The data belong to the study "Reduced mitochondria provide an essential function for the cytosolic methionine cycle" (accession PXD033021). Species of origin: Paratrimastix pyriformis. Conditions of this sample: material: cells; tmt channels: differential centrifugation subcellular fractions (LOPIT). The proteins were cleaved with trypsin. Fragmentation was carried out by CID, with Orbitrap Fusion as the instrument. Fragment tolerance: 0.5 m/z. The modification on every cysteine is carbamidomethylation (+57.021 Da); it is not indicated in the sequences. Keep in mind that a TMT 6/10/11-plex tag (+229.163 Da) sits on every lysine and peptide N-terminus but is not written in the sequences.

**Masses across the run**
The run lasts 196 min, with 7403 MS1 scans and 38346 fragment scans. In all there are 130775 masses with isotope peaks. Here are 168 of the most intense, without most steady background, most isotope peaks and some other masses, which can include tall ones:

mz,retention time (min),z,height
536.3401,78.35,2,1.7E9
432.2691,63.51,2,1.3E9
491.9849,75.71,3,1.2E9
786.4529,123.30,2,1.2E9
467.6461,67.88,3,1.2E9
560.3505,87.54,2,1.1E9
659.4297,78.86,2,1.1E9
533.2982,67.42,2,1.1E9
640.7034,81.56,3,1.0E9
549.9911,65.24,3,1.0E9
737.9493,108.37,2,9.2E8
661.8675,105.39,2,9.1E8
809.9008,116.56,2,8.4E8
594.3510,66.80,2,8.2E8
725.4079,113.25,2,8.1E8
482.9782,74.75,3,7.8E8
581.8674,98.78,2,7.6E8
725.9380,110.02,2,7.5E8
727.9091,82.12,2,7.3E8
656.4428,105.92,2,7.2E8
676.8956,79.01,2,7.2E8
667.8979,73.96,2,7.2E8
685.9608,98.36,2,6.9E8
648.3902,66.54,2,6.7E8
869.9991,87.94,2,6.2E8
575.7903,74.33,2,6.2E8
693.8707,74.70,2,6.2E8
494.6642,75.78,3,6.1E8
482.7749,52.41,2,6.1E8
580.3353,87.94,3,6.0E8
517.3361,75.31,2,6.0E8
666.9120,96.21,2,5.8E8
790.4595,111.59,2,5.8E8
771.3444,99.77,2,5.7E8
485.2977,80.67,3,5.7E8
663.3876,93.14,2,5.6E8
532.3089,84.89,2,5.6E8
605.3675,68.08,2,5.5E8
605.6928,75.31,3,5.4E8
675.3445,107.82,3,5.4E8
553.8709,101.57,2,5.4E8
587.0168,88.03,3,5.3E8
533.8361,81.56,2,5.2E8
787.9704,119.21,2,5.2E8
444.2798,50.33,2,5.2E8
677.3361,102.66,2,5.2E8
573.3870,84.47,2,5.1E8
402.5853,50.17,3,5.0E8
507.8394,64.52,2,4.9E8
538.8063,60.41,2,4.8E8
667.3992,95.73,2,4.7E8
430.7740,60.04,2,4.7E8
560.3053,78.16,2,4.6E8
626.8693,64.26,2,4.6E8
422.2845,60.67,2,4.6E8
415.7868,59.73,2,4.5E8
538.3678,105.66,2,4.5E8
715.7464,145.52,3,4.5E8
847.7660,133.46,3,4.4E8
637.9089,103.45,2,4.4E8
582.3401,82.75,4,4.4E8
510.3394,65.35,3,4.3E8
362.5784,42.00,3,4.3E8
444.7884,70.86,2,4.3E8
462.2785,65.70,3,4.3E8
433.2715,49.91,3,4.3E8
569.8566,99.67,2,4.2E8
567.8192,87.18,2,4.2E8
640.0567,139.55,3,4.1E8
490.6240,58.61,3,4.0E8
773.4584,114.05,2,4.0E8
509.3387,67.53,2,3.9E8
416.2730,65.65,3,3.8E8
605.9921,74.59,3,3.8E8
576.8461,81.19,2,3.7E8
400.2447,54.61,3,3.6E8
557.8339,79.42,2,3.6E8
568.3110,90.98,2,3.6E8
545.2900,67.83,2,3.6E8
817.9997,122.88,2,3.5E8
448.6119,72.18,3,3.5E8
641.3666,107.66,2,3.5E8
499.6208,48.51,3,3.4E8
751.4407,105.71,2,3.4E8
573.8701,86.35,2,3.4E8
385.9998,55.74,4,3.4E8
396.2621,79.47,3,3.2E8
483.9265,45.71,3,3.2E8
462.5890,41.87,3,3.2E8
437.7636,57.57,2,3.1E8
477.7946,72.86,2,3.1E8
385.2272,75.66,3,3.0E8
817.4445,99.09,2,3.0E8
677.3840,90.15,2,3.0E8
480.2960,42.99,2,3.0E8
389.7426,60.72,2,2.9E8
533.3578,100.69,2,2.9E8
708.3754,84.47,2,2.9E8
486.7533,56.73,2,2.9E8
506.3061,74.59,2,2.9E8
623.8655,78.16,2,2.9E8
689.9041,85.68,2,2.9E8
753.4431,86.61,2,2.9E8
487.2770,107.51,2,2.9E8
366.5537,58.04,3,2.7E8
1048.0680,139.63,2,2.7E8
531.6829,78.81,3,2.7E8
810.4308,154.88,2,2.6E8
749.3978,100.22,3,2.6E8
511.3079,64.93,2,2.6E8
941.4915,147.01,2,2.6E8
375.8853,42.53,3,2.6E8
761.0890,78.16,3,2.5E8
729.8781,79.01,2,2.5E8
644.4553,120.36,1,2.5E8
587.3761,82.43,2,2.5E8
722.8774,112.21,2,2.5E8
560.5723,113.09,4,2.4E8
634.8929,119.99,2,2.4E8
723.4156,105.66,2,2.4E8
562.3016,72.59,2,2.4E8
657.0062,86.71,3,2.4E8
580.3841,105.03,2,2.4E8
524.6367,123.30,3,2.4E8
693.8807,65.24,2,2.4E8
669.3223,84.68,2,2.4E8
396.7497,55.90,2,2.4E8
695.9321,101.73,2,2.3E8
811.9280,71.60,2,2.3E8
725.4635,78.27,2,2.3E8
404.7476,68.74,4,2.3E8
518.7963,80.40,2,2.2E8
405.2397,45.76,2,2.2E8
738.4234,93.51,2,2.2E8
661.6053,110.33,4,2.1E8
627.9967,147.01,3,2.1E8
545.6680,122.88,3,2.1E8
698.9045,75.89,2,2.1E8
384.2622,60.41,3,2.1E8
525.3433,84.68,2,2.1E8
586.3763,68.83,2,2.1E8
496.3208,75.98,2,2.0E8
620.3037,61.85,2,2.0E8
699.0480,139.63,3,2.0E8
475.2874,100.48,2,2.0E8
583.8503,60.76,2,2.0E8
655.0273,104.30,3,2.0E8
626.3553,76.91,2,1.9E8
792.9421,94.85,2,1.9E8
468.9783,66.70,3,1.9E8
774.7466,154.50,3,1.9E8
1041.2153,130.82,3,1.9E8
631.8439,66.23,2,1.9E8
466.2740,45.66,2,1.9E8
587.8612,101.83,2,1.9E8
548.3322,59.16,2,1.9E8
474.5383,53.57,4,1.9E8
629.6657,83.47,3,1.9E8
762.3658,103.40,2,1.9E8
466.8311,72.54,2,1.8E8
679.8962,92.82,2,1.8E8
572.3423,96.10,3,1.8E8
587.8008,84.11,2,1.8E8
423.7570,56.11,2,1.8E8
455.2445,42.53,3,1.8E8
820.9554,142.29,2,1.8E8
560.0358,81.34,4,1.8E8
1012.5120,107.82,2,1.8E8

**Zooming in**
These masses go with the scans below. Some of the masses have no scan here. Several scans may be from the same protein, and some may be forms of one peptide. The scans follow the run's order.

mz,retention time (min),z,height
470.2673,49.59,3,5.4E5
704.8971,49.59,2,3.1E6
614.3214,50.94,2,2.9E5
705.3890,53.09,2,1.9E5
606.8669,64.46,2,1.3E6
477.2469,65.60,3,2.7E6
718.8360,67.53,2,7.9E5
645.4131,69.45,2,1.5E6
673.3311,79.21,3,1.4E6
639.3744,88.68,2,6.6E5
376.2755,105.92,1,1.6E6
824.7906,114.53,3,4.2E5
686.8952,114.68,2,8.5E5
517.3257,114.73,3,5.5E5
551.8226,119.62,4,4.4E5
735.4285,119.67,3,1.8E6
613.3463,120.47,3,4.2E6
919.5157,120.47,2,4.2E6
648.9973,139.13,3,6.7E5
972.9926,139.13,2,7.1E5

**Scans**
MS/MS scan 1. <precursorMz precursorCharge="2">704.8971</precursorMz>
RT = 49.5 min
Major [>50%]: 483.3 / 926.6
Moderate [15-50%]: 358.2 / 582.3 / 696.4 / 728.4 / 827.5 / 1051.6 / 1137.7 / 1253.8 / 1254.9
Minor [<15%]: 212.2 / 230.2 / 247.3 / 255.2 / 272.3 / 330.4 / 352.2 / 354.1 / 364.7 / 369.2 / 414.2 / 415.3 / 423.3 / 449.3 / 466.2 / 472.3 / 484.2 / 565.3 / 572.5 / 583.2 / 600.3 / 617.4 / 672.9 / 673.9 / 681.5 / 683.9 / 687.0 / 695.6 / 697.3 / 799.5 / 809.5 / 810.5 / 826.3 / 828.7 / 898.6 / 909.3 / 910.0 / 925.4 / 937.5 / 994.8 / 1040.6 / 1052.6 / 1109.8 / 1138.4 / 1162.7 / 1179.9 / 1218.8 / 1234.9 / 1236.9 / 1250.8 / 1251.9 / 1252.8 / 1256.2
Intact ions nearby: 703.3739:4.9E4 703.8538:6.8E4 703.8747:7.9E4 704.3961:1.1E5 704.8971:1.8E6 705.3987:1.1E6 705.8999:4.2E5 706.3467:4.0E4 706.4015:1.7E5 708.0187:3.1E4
Best hit: QGGQQVVPNPR
Certainty: 99%
Peak annotations: {"y_2-NH3": 255.2, "y_2": 272.3, "a_1": 330.4, "b_1": 358.2, "y_3-NH3": 369.2, "b_2": 415.3, "y_4-NH3": 466.2, "b_3": 472.3, "y_4": 483.3, "y_4+i": 484.2, "y_5-NH3": 565.3, "a_4": 572.5, "y_5 or b_4-H2O": 582.3, "b_4": 600.3, "y_6": 681.5, "precursor-H2O^2": 696.4, "b_5": 728.4, "a_6": 799.5, "y_7": 809.5, "b_6": 827.5, "a_7": 898.6, "b_7": 926.6, "y_8": 937.5, "y_9": 994.8, "y_10": 1051.6, "y_10+i": 1052.6, "b_9": 1137.7}

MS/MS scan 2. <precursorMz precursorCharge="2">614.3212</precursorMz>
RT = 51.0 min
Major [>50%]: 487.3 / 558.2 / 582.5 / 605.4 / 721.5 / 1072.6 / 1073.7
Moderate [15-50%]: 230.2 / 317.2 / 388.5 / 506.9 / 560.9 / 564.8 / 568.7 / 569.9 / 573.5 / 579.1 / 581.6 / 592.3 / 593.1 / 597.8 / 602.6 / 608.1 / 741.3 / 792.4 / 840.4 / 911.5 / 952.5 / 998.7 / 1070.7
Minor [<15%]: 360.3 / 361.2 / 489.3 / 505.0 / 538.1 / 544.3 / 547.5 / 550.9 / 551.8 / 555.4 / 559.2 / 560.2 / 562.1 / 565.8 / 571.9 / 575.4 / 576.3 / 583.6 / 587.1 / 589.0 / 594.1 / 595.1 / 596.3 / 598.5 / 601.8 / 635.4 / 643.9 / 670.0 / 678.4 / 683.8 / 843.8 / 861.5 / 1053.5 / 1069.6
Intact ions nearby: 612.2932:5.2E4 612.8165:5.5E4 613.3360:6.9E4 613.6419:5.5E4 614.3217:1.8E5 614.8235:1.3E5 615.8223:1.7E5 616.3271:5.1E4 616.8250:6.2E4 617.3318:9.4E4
Best hit: SAVAYACTR
Certainty: 99%
Peak annotations: {"b_1": 317.2, "a_2": 360.3, "b_3": 487.3, "b_4": 558.2, "b_4+i": 559.2, "precursor-H2O^2": 605.4, "b_5": 721.5, "y_6": 741.3, "b_6": 792.4, "y_7": 840.4, "y_8": 911.5, "b_7": 952.5, "b_8": 1053.5}

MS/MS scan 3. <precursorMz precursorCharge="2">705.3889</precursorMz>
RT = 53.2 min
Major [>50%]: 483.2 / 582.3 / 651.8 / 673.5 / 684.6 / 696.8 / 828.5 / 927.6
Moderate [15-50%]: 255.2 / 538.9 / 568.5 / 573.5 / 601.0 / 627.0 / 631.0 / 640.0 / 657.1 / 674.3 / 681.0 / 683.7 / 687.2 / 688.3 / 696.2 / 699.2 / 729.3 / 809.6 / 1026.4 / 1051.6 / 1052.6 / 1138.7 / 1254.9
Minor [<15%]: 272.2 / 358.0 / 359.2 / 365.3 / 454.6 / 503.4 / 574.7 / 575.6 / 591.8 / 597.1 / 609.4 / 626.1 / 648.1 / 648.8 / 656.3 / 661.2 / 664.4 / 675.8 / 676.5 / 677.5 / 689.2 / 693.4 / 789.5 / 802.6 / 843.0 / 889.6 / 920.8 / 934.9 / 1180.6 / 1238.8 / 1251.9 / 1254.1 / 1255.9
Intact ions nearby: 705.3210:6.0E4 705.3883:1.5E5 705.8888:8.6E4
Relative to scan 1, the neutral mass is about 0.98 Da heavier. The peaks in common include that scan's y_2, y_4, y_7 and y_10.
Best hit: Q[Deamidated]GGQQVVPNPR
Certainty: 85%
Next best: QGGQ[Deamidated]QVVPNPR (prob. 10%)
Same sequence; the site is what is uncertain.
Peak annotations, taking the likeliest candidate: {"y_2": 272.2, "y_4": 483.2, "y_5": 582.3, "b_4": 601.0, "y_6-NH3": 664.4, "precursor-H2O^2": 696.8, "b_5": 729.3, "y_7": 809.6, "b_6": 828.5, "b_7": 927.6, "y_10": 1051.6, "b_9": 1138.7}

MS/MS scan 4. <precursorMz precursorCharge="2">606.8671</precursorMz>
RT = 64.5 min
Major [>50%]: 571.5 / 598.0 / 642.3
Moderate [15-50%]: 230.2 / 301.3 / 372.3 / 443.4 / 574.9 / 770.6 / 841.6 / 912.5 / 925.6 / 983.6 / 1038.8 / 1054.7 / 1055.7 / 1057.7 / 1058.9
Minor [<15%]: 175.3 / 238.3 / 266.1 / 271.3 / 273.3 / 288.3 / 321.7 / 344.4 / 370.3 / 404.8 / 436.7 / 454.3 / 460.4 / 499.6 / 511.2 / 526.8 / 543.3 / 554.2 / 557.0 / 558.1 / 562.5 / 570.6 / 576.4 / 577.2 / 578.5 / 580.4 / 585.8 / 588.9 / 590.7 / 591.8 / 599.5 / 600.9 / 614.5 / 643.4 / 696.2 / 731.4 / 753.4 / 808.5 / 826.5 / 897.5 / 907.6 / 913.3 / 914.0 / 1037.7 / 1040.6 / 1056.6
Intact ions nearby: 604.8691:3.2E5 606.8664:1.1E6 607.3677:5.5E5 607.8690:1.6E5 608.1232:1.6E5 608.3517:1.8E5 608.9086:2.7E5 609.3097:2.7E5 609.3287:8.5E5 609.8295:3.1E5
Best hit: AAAQAPSVLR
Certainty: 99%
Peak annotations: {"y_1": 175.3, "y_2-NH3": 271.3, "a_1": 273.3, "y_2": 288.3, "b_1": 301.3, "a_2": 344.4, "y_3-NH3": 370.3, "b_2": 372.3, "b_3": 443.4, "a_4": 543.3, "b_4-NH3 or y_5-NH3": 554.2, "y_5 or b_4": 571.5, "precursor-H2O^2": 598.0, "a_5": 614.5, "y_6 or b_5": 642.3, "y_7-NH3": 753.4, "y_7": 770.6, "b_7-H2O": 808.5, "b_7": 826.5, "y_8": 841.6, "b_8-H2O": 907.6, "y_9": 912.5, "y_9+i": 913.3, "b_8": 925.6, "b_9": 1038.8}

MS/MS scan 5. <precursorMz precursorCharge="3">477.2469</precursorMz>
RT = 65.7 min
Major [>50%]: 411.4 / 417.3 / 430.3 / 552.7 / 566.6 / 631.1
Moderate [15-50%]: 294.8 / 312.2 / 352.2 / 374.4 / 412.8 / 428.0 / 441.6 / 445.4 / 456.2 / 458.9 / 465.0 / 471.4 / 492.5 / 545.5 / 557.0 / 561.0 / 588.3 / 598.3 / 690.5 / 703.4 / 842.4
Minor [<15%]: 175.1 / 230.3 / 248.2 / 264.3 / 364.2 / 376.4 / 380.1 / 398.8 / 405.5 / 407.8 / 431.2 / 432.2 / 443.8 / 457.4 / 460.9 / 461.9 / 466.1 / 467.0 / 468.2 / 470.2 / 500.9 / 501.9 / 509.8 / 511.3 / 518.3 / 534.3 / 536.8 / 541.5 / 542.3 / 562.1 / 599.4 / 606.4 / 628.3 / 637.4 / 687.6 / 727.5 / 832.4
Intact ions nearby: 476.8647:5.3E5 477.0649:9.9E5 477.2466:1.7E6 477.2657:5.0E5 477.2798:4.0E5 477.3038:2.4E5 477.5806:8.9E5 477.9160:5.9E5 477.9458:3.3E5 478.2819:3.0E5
Best hit: SLPAEDFEHR
Certainty: 99%
Peak annotations: {"y_1": 175.1, "y_4^2": 294.8, "y_2": 312.2, "y_5^2": 352.2, "b_5^2": 364.2, "b_6-H2O^2": 412.8, "b_2": 430.3, "b_2+i": 431.2, "y_3": 441.6, "precursor-H2O^3": 471.4, "y_8^2": 500.9, "y_4": 588.3, "b_4": 598.3, "b_4+i": 599.4, "b_9^2": 628.3, "y_5": 703.4, "b_5": 727.5, "y_6": 832.4, "b_6": 842.4}

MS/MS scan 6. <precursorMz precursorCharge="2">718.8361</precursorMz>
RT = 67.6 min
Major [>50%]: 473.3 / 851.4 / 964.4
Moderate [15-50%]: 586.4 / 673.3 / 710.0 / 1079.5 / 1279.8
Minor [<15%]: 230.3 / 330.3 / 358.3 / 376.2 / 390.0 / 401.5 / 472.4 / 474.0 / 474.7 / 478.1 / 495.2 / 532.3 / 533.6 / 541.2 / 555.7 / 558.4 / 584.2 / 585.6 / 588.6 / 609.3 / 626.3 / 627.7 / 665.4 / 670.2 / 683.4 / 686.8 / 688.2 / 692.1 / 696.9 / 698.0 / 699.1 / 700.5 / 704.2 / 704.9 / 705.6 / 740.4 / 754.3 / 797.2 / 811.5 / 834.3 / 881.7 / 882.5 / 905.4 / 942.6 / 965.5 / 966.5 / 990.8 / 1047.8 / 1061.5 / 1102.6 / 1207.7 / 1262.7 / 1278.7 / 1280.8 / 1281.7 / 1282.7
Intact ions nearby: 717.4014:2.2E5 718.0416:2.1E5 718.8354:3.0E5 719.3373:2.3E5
Best hit: QDLPGAMCCR
Certainty: 99%
Peak annotations: {"a_1": 330.3, "b_1": 358.3, "b_2": 473.3, "y_3-NH3": 478.1, "y_3": 495.2, "a_3": 558.4, "b_3": 586.4, "y_4-NH3": 609.3, "y_4": 626.3, "b_4-H2O": 665.4, "b_4": 683.4, "precursor-H2O^2": 710.0, "b_5": 740.4, "y_6": 754.3, "b_6": 811.5, "y_7-NH3": 834.3, "y_7": 851.4, "b_7": 942.6, "y_8": 964.4, "y_8+i": 965.5, "y_9-H2O": 1061.5, "y_9": 1079.5, "b_8": 1102.6, "b_9": 1262.7}

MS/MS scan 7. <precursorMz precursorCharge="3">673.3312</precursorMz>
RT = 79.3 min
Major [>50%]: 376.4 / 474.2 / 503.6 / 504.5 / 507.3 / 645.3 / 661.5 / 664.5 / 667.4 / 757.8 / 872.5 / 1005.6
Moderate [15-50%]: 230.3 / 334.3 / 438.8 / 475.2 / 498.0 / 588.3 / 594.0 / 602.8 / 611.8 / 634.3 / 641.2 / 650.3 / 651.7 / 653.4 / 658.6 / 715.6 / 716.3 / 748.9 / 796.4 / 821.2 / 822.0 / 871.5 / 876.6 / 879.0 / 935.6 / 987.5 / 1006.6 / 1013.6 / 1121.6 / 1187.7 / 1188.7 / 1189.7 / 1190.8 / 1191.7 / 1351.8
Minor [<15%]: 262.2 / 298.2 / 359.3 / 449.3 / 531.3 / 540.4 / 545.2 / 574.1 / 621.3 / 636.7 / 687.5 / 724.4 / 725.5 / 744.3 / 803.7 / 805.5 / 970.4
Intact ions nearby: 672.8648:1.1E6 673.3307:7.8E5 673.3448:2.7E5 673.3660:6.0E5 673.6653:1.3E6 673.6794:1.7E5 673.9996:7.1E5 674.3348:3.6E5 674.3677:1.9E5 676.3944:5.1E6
Best hit: EGEEFNADTEYQK
Certainty: 99%
Peak annotations: {"y_3^2": 334.3, "b_1": 359.3, "y_1": 376.4, "y_6-H2O^2": 498.0, "y_2": 504.5, "y_6^2": 507.3, "b_9-H2O^2": 602.8, "b_9^2": 611.8, "b_11-H2O^2": 748.9, "b_11^2": 757.8, "y_4": 796.4, "b_6": 935.6, "b_8": 1121.6, "b_10": 1351.8}

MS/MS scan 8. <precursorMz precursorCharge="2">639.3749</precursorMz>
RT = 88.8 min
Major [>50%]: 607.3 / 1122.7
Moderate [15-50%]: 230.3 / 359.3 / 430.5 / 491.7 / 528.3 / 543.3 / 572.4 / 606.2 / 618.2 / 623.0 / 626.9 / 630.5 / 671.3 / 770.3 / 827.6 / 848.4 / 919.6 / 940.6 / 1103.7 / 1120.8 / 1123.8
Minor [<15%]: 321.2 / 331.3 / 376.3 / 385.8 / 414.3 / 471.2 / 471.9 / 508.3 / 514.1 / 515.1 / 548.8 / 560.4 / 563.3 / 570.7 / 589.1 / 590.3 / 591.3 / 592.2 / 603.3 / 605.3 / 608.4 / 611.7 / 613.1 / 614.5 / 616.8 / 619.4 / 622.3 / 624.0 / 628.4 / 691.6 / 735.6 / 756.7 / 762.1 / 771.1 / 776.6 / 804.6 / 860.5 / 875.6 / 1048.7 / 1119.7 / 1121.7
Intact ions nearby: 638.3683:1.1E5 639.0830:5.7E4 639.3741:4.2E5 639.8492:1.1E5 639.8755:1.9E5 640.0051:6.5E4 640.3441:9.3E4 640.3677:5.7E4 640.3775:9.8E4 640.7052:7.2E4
Best hit: EALQVGLYR
Certainty: 99%
Peak annotations: {"y_2-NH3": 321.2, "a_1": 331.3, "b_1": 359.3, "b_2": 430.5, "y_4": 508.3, "b_3": 543.3, "y_5": 607.3, "y_5+i": 608.4, "precursor-H2O^2": 630.5, "b_4": 671.3, "y_6": 735.6, "b_5": 770.3, "b_6": 827.6, "y_7": 848.4, "y_8": 919.6, "b_7": 940.6, "b_8": 1103.7}

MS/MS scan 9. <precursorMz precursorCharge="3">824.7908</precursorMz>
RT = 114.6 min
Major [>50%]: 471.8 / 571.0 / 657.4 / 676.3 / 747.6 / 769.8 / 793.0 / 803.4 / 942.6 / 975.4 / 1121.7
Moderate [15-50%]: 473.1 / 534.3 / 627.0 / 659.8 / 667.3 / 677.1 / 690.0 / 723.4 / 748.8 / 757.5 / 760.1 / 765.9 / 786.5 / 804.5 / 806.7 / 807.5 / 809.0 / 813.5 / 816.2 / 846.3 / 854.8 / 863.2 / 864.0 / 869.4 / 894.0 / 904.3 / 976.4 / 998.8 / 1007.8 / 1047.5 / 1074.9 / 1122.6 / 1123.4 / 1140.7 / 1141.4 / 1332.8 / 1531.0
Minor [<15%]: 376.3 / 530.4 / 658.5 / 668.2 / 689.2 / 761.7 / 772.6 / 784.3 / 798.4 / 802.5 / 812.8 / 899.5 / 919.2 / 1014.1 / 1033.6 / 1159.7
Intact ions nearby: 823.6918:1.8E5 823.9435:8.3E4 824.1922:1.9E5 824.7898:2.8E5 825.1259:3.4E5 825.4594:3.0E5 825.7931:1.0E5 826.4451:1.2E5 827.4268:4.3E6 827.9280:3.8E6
Best hit: ALAYVPYNPNPTPPVDSAK
Certainty: 90%
Peak annotations: {"y_1": 376.3, "y_7^2": 471.8, "y_3": 534.3, "y_9^2": 571.0, "b_10^2": 667.3, "y_11^2": 676.3, "b_5": 747.6, "b_12^2": 765.9, "b_14^2": 863.2, "y_7": 942.6, "b_7": 1007.8, "b_8": 1121.7, "b_8+i": 1122.6, "y_9": 1140.7, "b_10": 1332.8, "b_12": 1531.0}

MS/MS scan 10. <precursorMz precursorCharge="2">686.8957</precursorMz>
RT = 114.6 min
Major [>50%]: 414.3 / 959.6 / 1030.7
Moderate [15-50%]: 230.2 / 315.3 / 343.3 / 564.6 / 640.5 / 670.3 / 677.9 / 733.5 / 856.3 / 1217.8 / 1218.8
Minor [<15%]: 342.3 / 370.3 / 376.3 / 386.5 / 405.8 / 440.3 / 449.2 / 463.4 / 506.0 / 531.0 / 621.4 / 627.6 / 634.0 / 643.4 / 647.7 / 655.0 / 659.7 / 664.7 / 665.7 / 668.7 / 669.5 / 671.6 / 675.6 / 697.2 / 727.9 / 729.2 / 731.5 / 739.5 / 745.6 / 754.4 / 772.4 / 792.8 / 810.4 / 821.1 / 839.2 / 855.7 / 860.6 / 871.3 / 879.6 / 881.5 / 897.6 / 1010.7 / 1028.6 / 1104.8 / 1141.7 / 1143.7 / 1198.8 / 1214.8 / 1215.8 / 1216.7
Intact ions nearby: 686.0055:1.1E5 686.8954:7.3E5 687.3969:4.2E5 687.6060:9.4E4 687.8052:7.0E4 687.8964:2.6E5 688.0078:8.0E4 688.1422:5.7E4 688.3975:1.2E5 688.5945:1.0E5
Best hit: IAPEVASMLGR
Certainty: 99%
Peak annotations: {"a_1": 315.3, "b_1": 343.3, "a_2": 386.5, "b_2": 414.3, "b_4": 640.5, "precursor-H2O^2": 677.9, "y_7": 733.5, "b_5": 739.5, "b_6": 810.4, "b_7-H2O": 879.6, "b_7": 897.6, "y_9": 959.6, "b_8-H2O": 1010.7, "b_8": 1028.6, "y_10": 1030.7, "b_9": 1141.7, "b_10": 1198.8}

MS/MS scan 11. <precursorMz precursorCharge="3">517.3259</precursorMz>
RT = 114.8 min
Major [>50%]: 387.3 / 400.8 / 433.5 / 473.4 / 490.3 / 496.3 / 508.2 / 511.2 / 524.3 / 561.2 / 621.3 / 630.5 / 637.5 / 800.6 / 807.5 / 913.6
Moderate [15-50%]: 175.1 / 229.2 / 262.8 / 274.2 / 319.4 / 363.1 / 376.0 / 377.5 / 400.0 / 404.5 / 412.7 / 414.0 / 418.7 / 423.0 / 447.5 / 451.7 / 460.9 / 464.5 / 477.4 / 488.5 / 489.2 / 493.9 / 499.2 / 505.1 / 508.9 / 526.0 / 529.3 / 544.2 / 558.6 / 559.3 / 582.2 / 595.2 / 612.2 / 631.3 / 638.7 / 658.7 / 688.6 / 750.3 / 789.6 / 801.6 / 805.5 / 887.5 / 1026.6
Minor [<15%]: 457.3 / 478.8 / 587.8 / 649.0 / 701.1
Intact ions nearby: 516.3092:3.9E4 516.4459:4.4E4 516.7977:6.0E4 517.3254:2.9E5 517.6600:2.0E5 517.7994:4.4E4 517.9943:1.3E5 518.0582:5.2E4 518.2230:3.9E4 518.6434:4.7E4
Best hit: AEVTLGLLHIVR
Certainty: 99%
Peak annotations: {"y_1": 175.1, "y_4^2": 262.8, "y_2": 274.2, "y_5^2": 319.4, "y_6^2": 376.0, "y_3": 387.3, "b_6^2": 400.8, "y_7^2": 404.5, "b_7^2": 457.3, "y_8^2": 460.9, "y_4": 524.3, "b_3": 529.3, "y_10^2": 561.2, "b_4": 630.5, "b_4+i": 631.3, "y_5": 637.5, "y_5+i": 638.7, "b_11^2": 688.6, "b_6": 800.6, "b_6+i": 801.6, "y_7": 807.5, "b_7": 913.6, "b_8": 1026.6}

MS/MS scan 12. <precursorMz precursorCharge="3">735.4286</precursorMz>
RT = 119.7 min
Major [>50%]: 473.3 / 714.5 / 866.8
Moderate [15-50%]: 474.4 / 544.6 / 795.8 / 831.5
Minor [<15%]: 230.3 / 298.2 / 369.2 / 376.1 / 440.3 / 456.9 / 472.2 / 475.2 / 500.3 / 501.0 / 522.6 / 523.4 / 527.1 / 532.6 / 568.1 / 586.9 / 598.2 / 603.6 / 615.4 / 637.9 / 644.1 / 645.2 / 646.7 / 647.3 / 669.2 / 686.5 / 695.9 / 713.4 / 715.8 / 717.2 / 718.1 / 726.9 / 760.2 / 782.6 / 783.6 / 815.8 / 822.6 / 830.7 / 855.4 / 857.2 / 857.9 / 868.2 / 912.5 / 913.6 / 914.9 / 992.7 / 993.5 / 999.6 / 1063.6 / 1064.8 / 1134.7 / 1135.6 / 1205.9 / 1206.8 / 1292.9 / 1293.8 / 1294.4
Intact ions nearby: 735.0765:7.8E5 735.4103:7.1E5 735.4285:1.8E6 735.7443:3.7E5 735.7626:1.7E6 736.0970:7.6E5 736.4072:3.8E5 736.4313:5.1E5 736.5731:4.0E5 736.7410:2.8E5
Best hit: IGPDGLPLAAASPEAAAPK
Certainty: 99%
Peak annotations: {"y_7^2": 456.9, "y_2": 473.3, "y_2+i": 474.4, "b_9^2": 532.6, "y_3": 544.6, "b_10^2": 568.1, "b_11^2": 603.6, "y_4": 615.4, "b_12^2": 647.3, "y_5": 686.5, "b_6": 782.6, "b_6+i": 783.6, "b_15^2": 795.8, "b_17^2": 866.8, "y_7": 912.5, "y_8": 999.6, "b_9": 1063.6, "b_10": 1134.7, "b_10+i": 1135.6, "b_11": 1205.9, "b_11+i": 1206.8, "b_12": 1292.9, "b_12+i": 1293.8}

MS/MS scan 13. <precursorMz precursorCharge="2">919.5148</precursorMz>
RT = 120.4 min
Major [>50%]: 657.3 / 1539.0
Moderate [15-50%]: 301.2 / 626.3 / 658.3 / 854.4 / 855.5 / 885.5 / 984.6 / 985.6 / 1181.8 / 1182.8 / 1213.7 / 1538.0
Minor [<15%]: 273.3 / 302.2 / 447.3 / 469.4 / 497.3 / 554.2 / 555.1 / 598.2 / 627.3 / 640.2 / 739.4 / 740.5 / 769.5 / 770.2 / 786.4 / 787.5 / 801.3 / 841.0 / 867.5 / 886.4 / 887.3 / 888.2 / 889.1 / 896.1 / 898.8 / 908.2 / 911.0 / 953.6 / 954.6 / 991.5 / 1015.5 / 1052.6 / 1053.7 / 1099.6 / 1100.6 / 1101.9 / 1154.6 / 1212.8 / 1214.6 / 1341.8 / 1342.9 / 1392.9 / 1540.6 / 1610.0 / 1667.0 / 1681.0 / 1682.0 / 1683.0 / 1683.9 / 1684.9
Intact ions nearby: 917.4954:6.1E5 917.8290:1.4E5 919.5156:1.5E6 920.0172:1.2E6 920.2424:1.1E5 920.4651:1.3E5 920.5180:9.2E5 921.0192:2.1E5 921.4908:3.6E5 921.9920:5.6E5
Best hit: APVELDVVEPLGGASR
Certainty: 99%
Peak annotations: {"a_1": 273.3, "b_1": 301.2, "y_5": 447.3, "a_3": 469.4, "b_3": 497.3, "b_4": 626.3, "b_4+i": 627.3, "y_7": 657.3, "y_7+i": 658.3, "b_5": 739.4, "y_8": 786.4, "y_8+i": 787.5, "b_6": 854.4, "y_9-H2O": 867.5, "y_9": 885.5, "y_9+i": 886.4, "b_7": 953.6, "y_10": 984.6, "b_8": 1052.6, "y_11": 1099.6, "b_9": 1181.8, "y_12": 1212.8, "y_13": 1341.8, "y_15": 1538.0}

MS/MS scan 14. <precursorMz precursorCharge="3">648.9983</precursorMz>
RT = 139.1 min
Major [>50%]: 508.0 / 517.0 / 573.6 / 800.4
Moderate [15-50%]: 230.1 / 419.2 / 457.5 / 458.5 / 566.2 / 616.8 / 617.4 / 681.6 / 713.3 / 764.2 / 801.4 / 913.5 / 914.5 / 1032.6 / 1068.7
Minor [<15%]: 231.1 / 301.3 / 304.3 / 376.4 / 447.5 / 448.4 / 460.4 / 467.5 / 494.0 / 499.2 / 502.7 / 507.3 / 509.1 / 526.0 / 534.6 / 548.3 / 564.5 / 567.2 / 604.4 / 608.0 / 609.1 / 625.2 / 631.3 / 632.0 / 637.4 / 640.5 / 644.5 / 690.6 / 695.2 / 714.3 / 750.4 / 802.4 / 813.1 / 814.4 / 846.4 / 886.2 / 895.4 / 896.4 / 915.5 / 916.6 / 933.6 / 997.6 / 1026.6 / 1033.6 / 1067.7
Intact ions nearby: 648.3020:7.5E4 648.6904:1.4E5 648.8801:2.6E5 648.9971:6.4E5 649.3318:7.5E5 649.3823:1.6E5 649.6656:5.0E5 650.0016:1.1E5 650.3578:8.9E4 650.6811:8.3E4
Best hit: ETLASDSVISFFDER
Certainty: 99%
Peak annotations: {"y_2": 304.3, "y_3": 419.2, "y_7^2": 457.5, "b_2": 460.4, "b_7^2": 467.5, "b_8-H2O^2": 508.0, "b_8^2": 517.0, "y_4-H2O": 548.3, "y_4": 566.2, "y_4+i": 567.2, "b_9^2": 573.6, "y_10^2 or b_10-H2O^2": 608.0, "b_10^2": 616.8, "b_4": 644.5, "b_11-H2O^2": 681.6, "y_5": 713.3, "y_5+i": 714.3, "b_12^2": 764.2, "y_6": 800.4, "y_6+i": 801.4, "b_6": 846.4, "y_7": 913.5, "b_7": 933.6, "b_8": 1032.6, "b_8+i": 1033.6}

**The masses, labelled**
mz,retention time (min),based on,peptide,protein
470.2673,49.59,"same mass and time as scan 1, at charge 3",QGGQQVVPNPR,Heat shock 70 kDa protein 14 (A0ABQ8UEE5)
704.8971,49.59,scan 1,QGGQQVVPNPR,Heat shock 70 kDa protein 14 (A0ABQ8UEE5)
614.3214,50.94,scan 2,SAVAYACTR,Heat shock 70 kDa protein 14 (A0ABQ8UEE5)
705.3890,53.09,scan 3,Q[Deamidated]GGQQVVPNPR (site uncertain),Heat shock 70 kDa protein 14 (A0ABQ8UEE5)
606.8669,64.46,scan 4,AAAQAPSVLR,Transcription factor IIIC-gamma subunit (A0ABQ8ULD2)
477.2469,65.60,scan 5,SLPAEDFEHR,tRNA (guanine(10)-N(2))-methyltransferase (A0ABQ8UIU2)
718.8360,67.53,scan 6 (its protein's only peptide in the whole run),QDLPGAMCCR,Adp-ribosylation factor (A0ABQ8U713) (rests on one peptide)
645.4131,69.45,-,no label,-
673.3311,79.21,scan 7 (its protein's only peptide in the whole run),EGEEFNADTEYQK,Branchpoint-bridging protein (A0ABQ8UJA9) (rests on one peptide)
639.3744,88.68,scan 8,EALQVGLYR,Heat shock 70 kDa protein 14 (A0ABQ8UEE5)
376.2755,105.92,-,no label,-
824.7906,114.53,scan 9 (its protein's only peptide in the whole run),ALAYVPYNPNPTPPVDSAK,SET domain-containing protein (A0ABQ8U8T4) (rests on one peptide)
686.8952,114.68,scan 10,IAPEVASMLGR,Transcription factor IIIC-gamma subunit (A0ABQ8ULD2)
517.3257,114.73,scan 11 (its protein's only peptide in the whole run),AEVTLGLLHIVR,Protein kinase domain-containing protein (A0ABQ8UB73) (rests on one peptide)
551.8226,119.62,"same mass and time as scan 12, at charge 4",IGPDGLPLAAASPEAAAPK,tRNA (guanine(10)-N(2))-methyltransferase (A0ABQ8UIU2)
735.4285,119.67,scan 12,IGPDGLPLAAASPEAAAPK,tRNA (guanine(10)-N(2))-methyltransferase (A0ABQ8UIU2)
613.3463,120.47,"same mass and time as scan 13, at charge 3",APVELDVVEPLGGASR,Heat shock 70 kDa protein 14 (A0ABQ8UEE5)
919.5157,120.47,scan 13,APVELDVVEPLGGASR,Heat shock 70 kDa protein 14 (A0ABQ8UEE5)
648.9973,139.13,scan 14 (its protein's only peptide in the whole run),ETLASDSVISFFDER,FAS-associated factor 2 (A0ABQ8UQT1) (rests on one peptide)
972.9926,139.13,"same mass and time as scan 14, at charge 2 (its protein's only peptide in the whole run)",ETLASDSVISFFDER,FAS-associated factor 2 (A0ABQ8UQT1) (rests on one peptide)

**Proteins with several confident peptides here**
- Scans 1, 2, 3, 8 and 13: 4 peptides of Heat shock 70 kDa protein 14 (PAPYR_6858, A0ABQ8UEE5). These scans cover residues 201-209, 230-238, 368-383 and 453-463 of its 1232 residues.
- Scans 4 and 10: 2 peptides of Transcription factor IIIC-gamma subunit (PAPYR_5719, A0ABQ8ULD2). These scans cover residues 179-189 and 1224-1233 of its 1278 residues.
- Scans 5 and 12: 2 peptides of tRNA (guanine(10)-N(2))-methyltransferase (PAPYR_4948, A0ABQ8UIU2). These scans cover residues 87-96 and 497-515 of its 590 residues.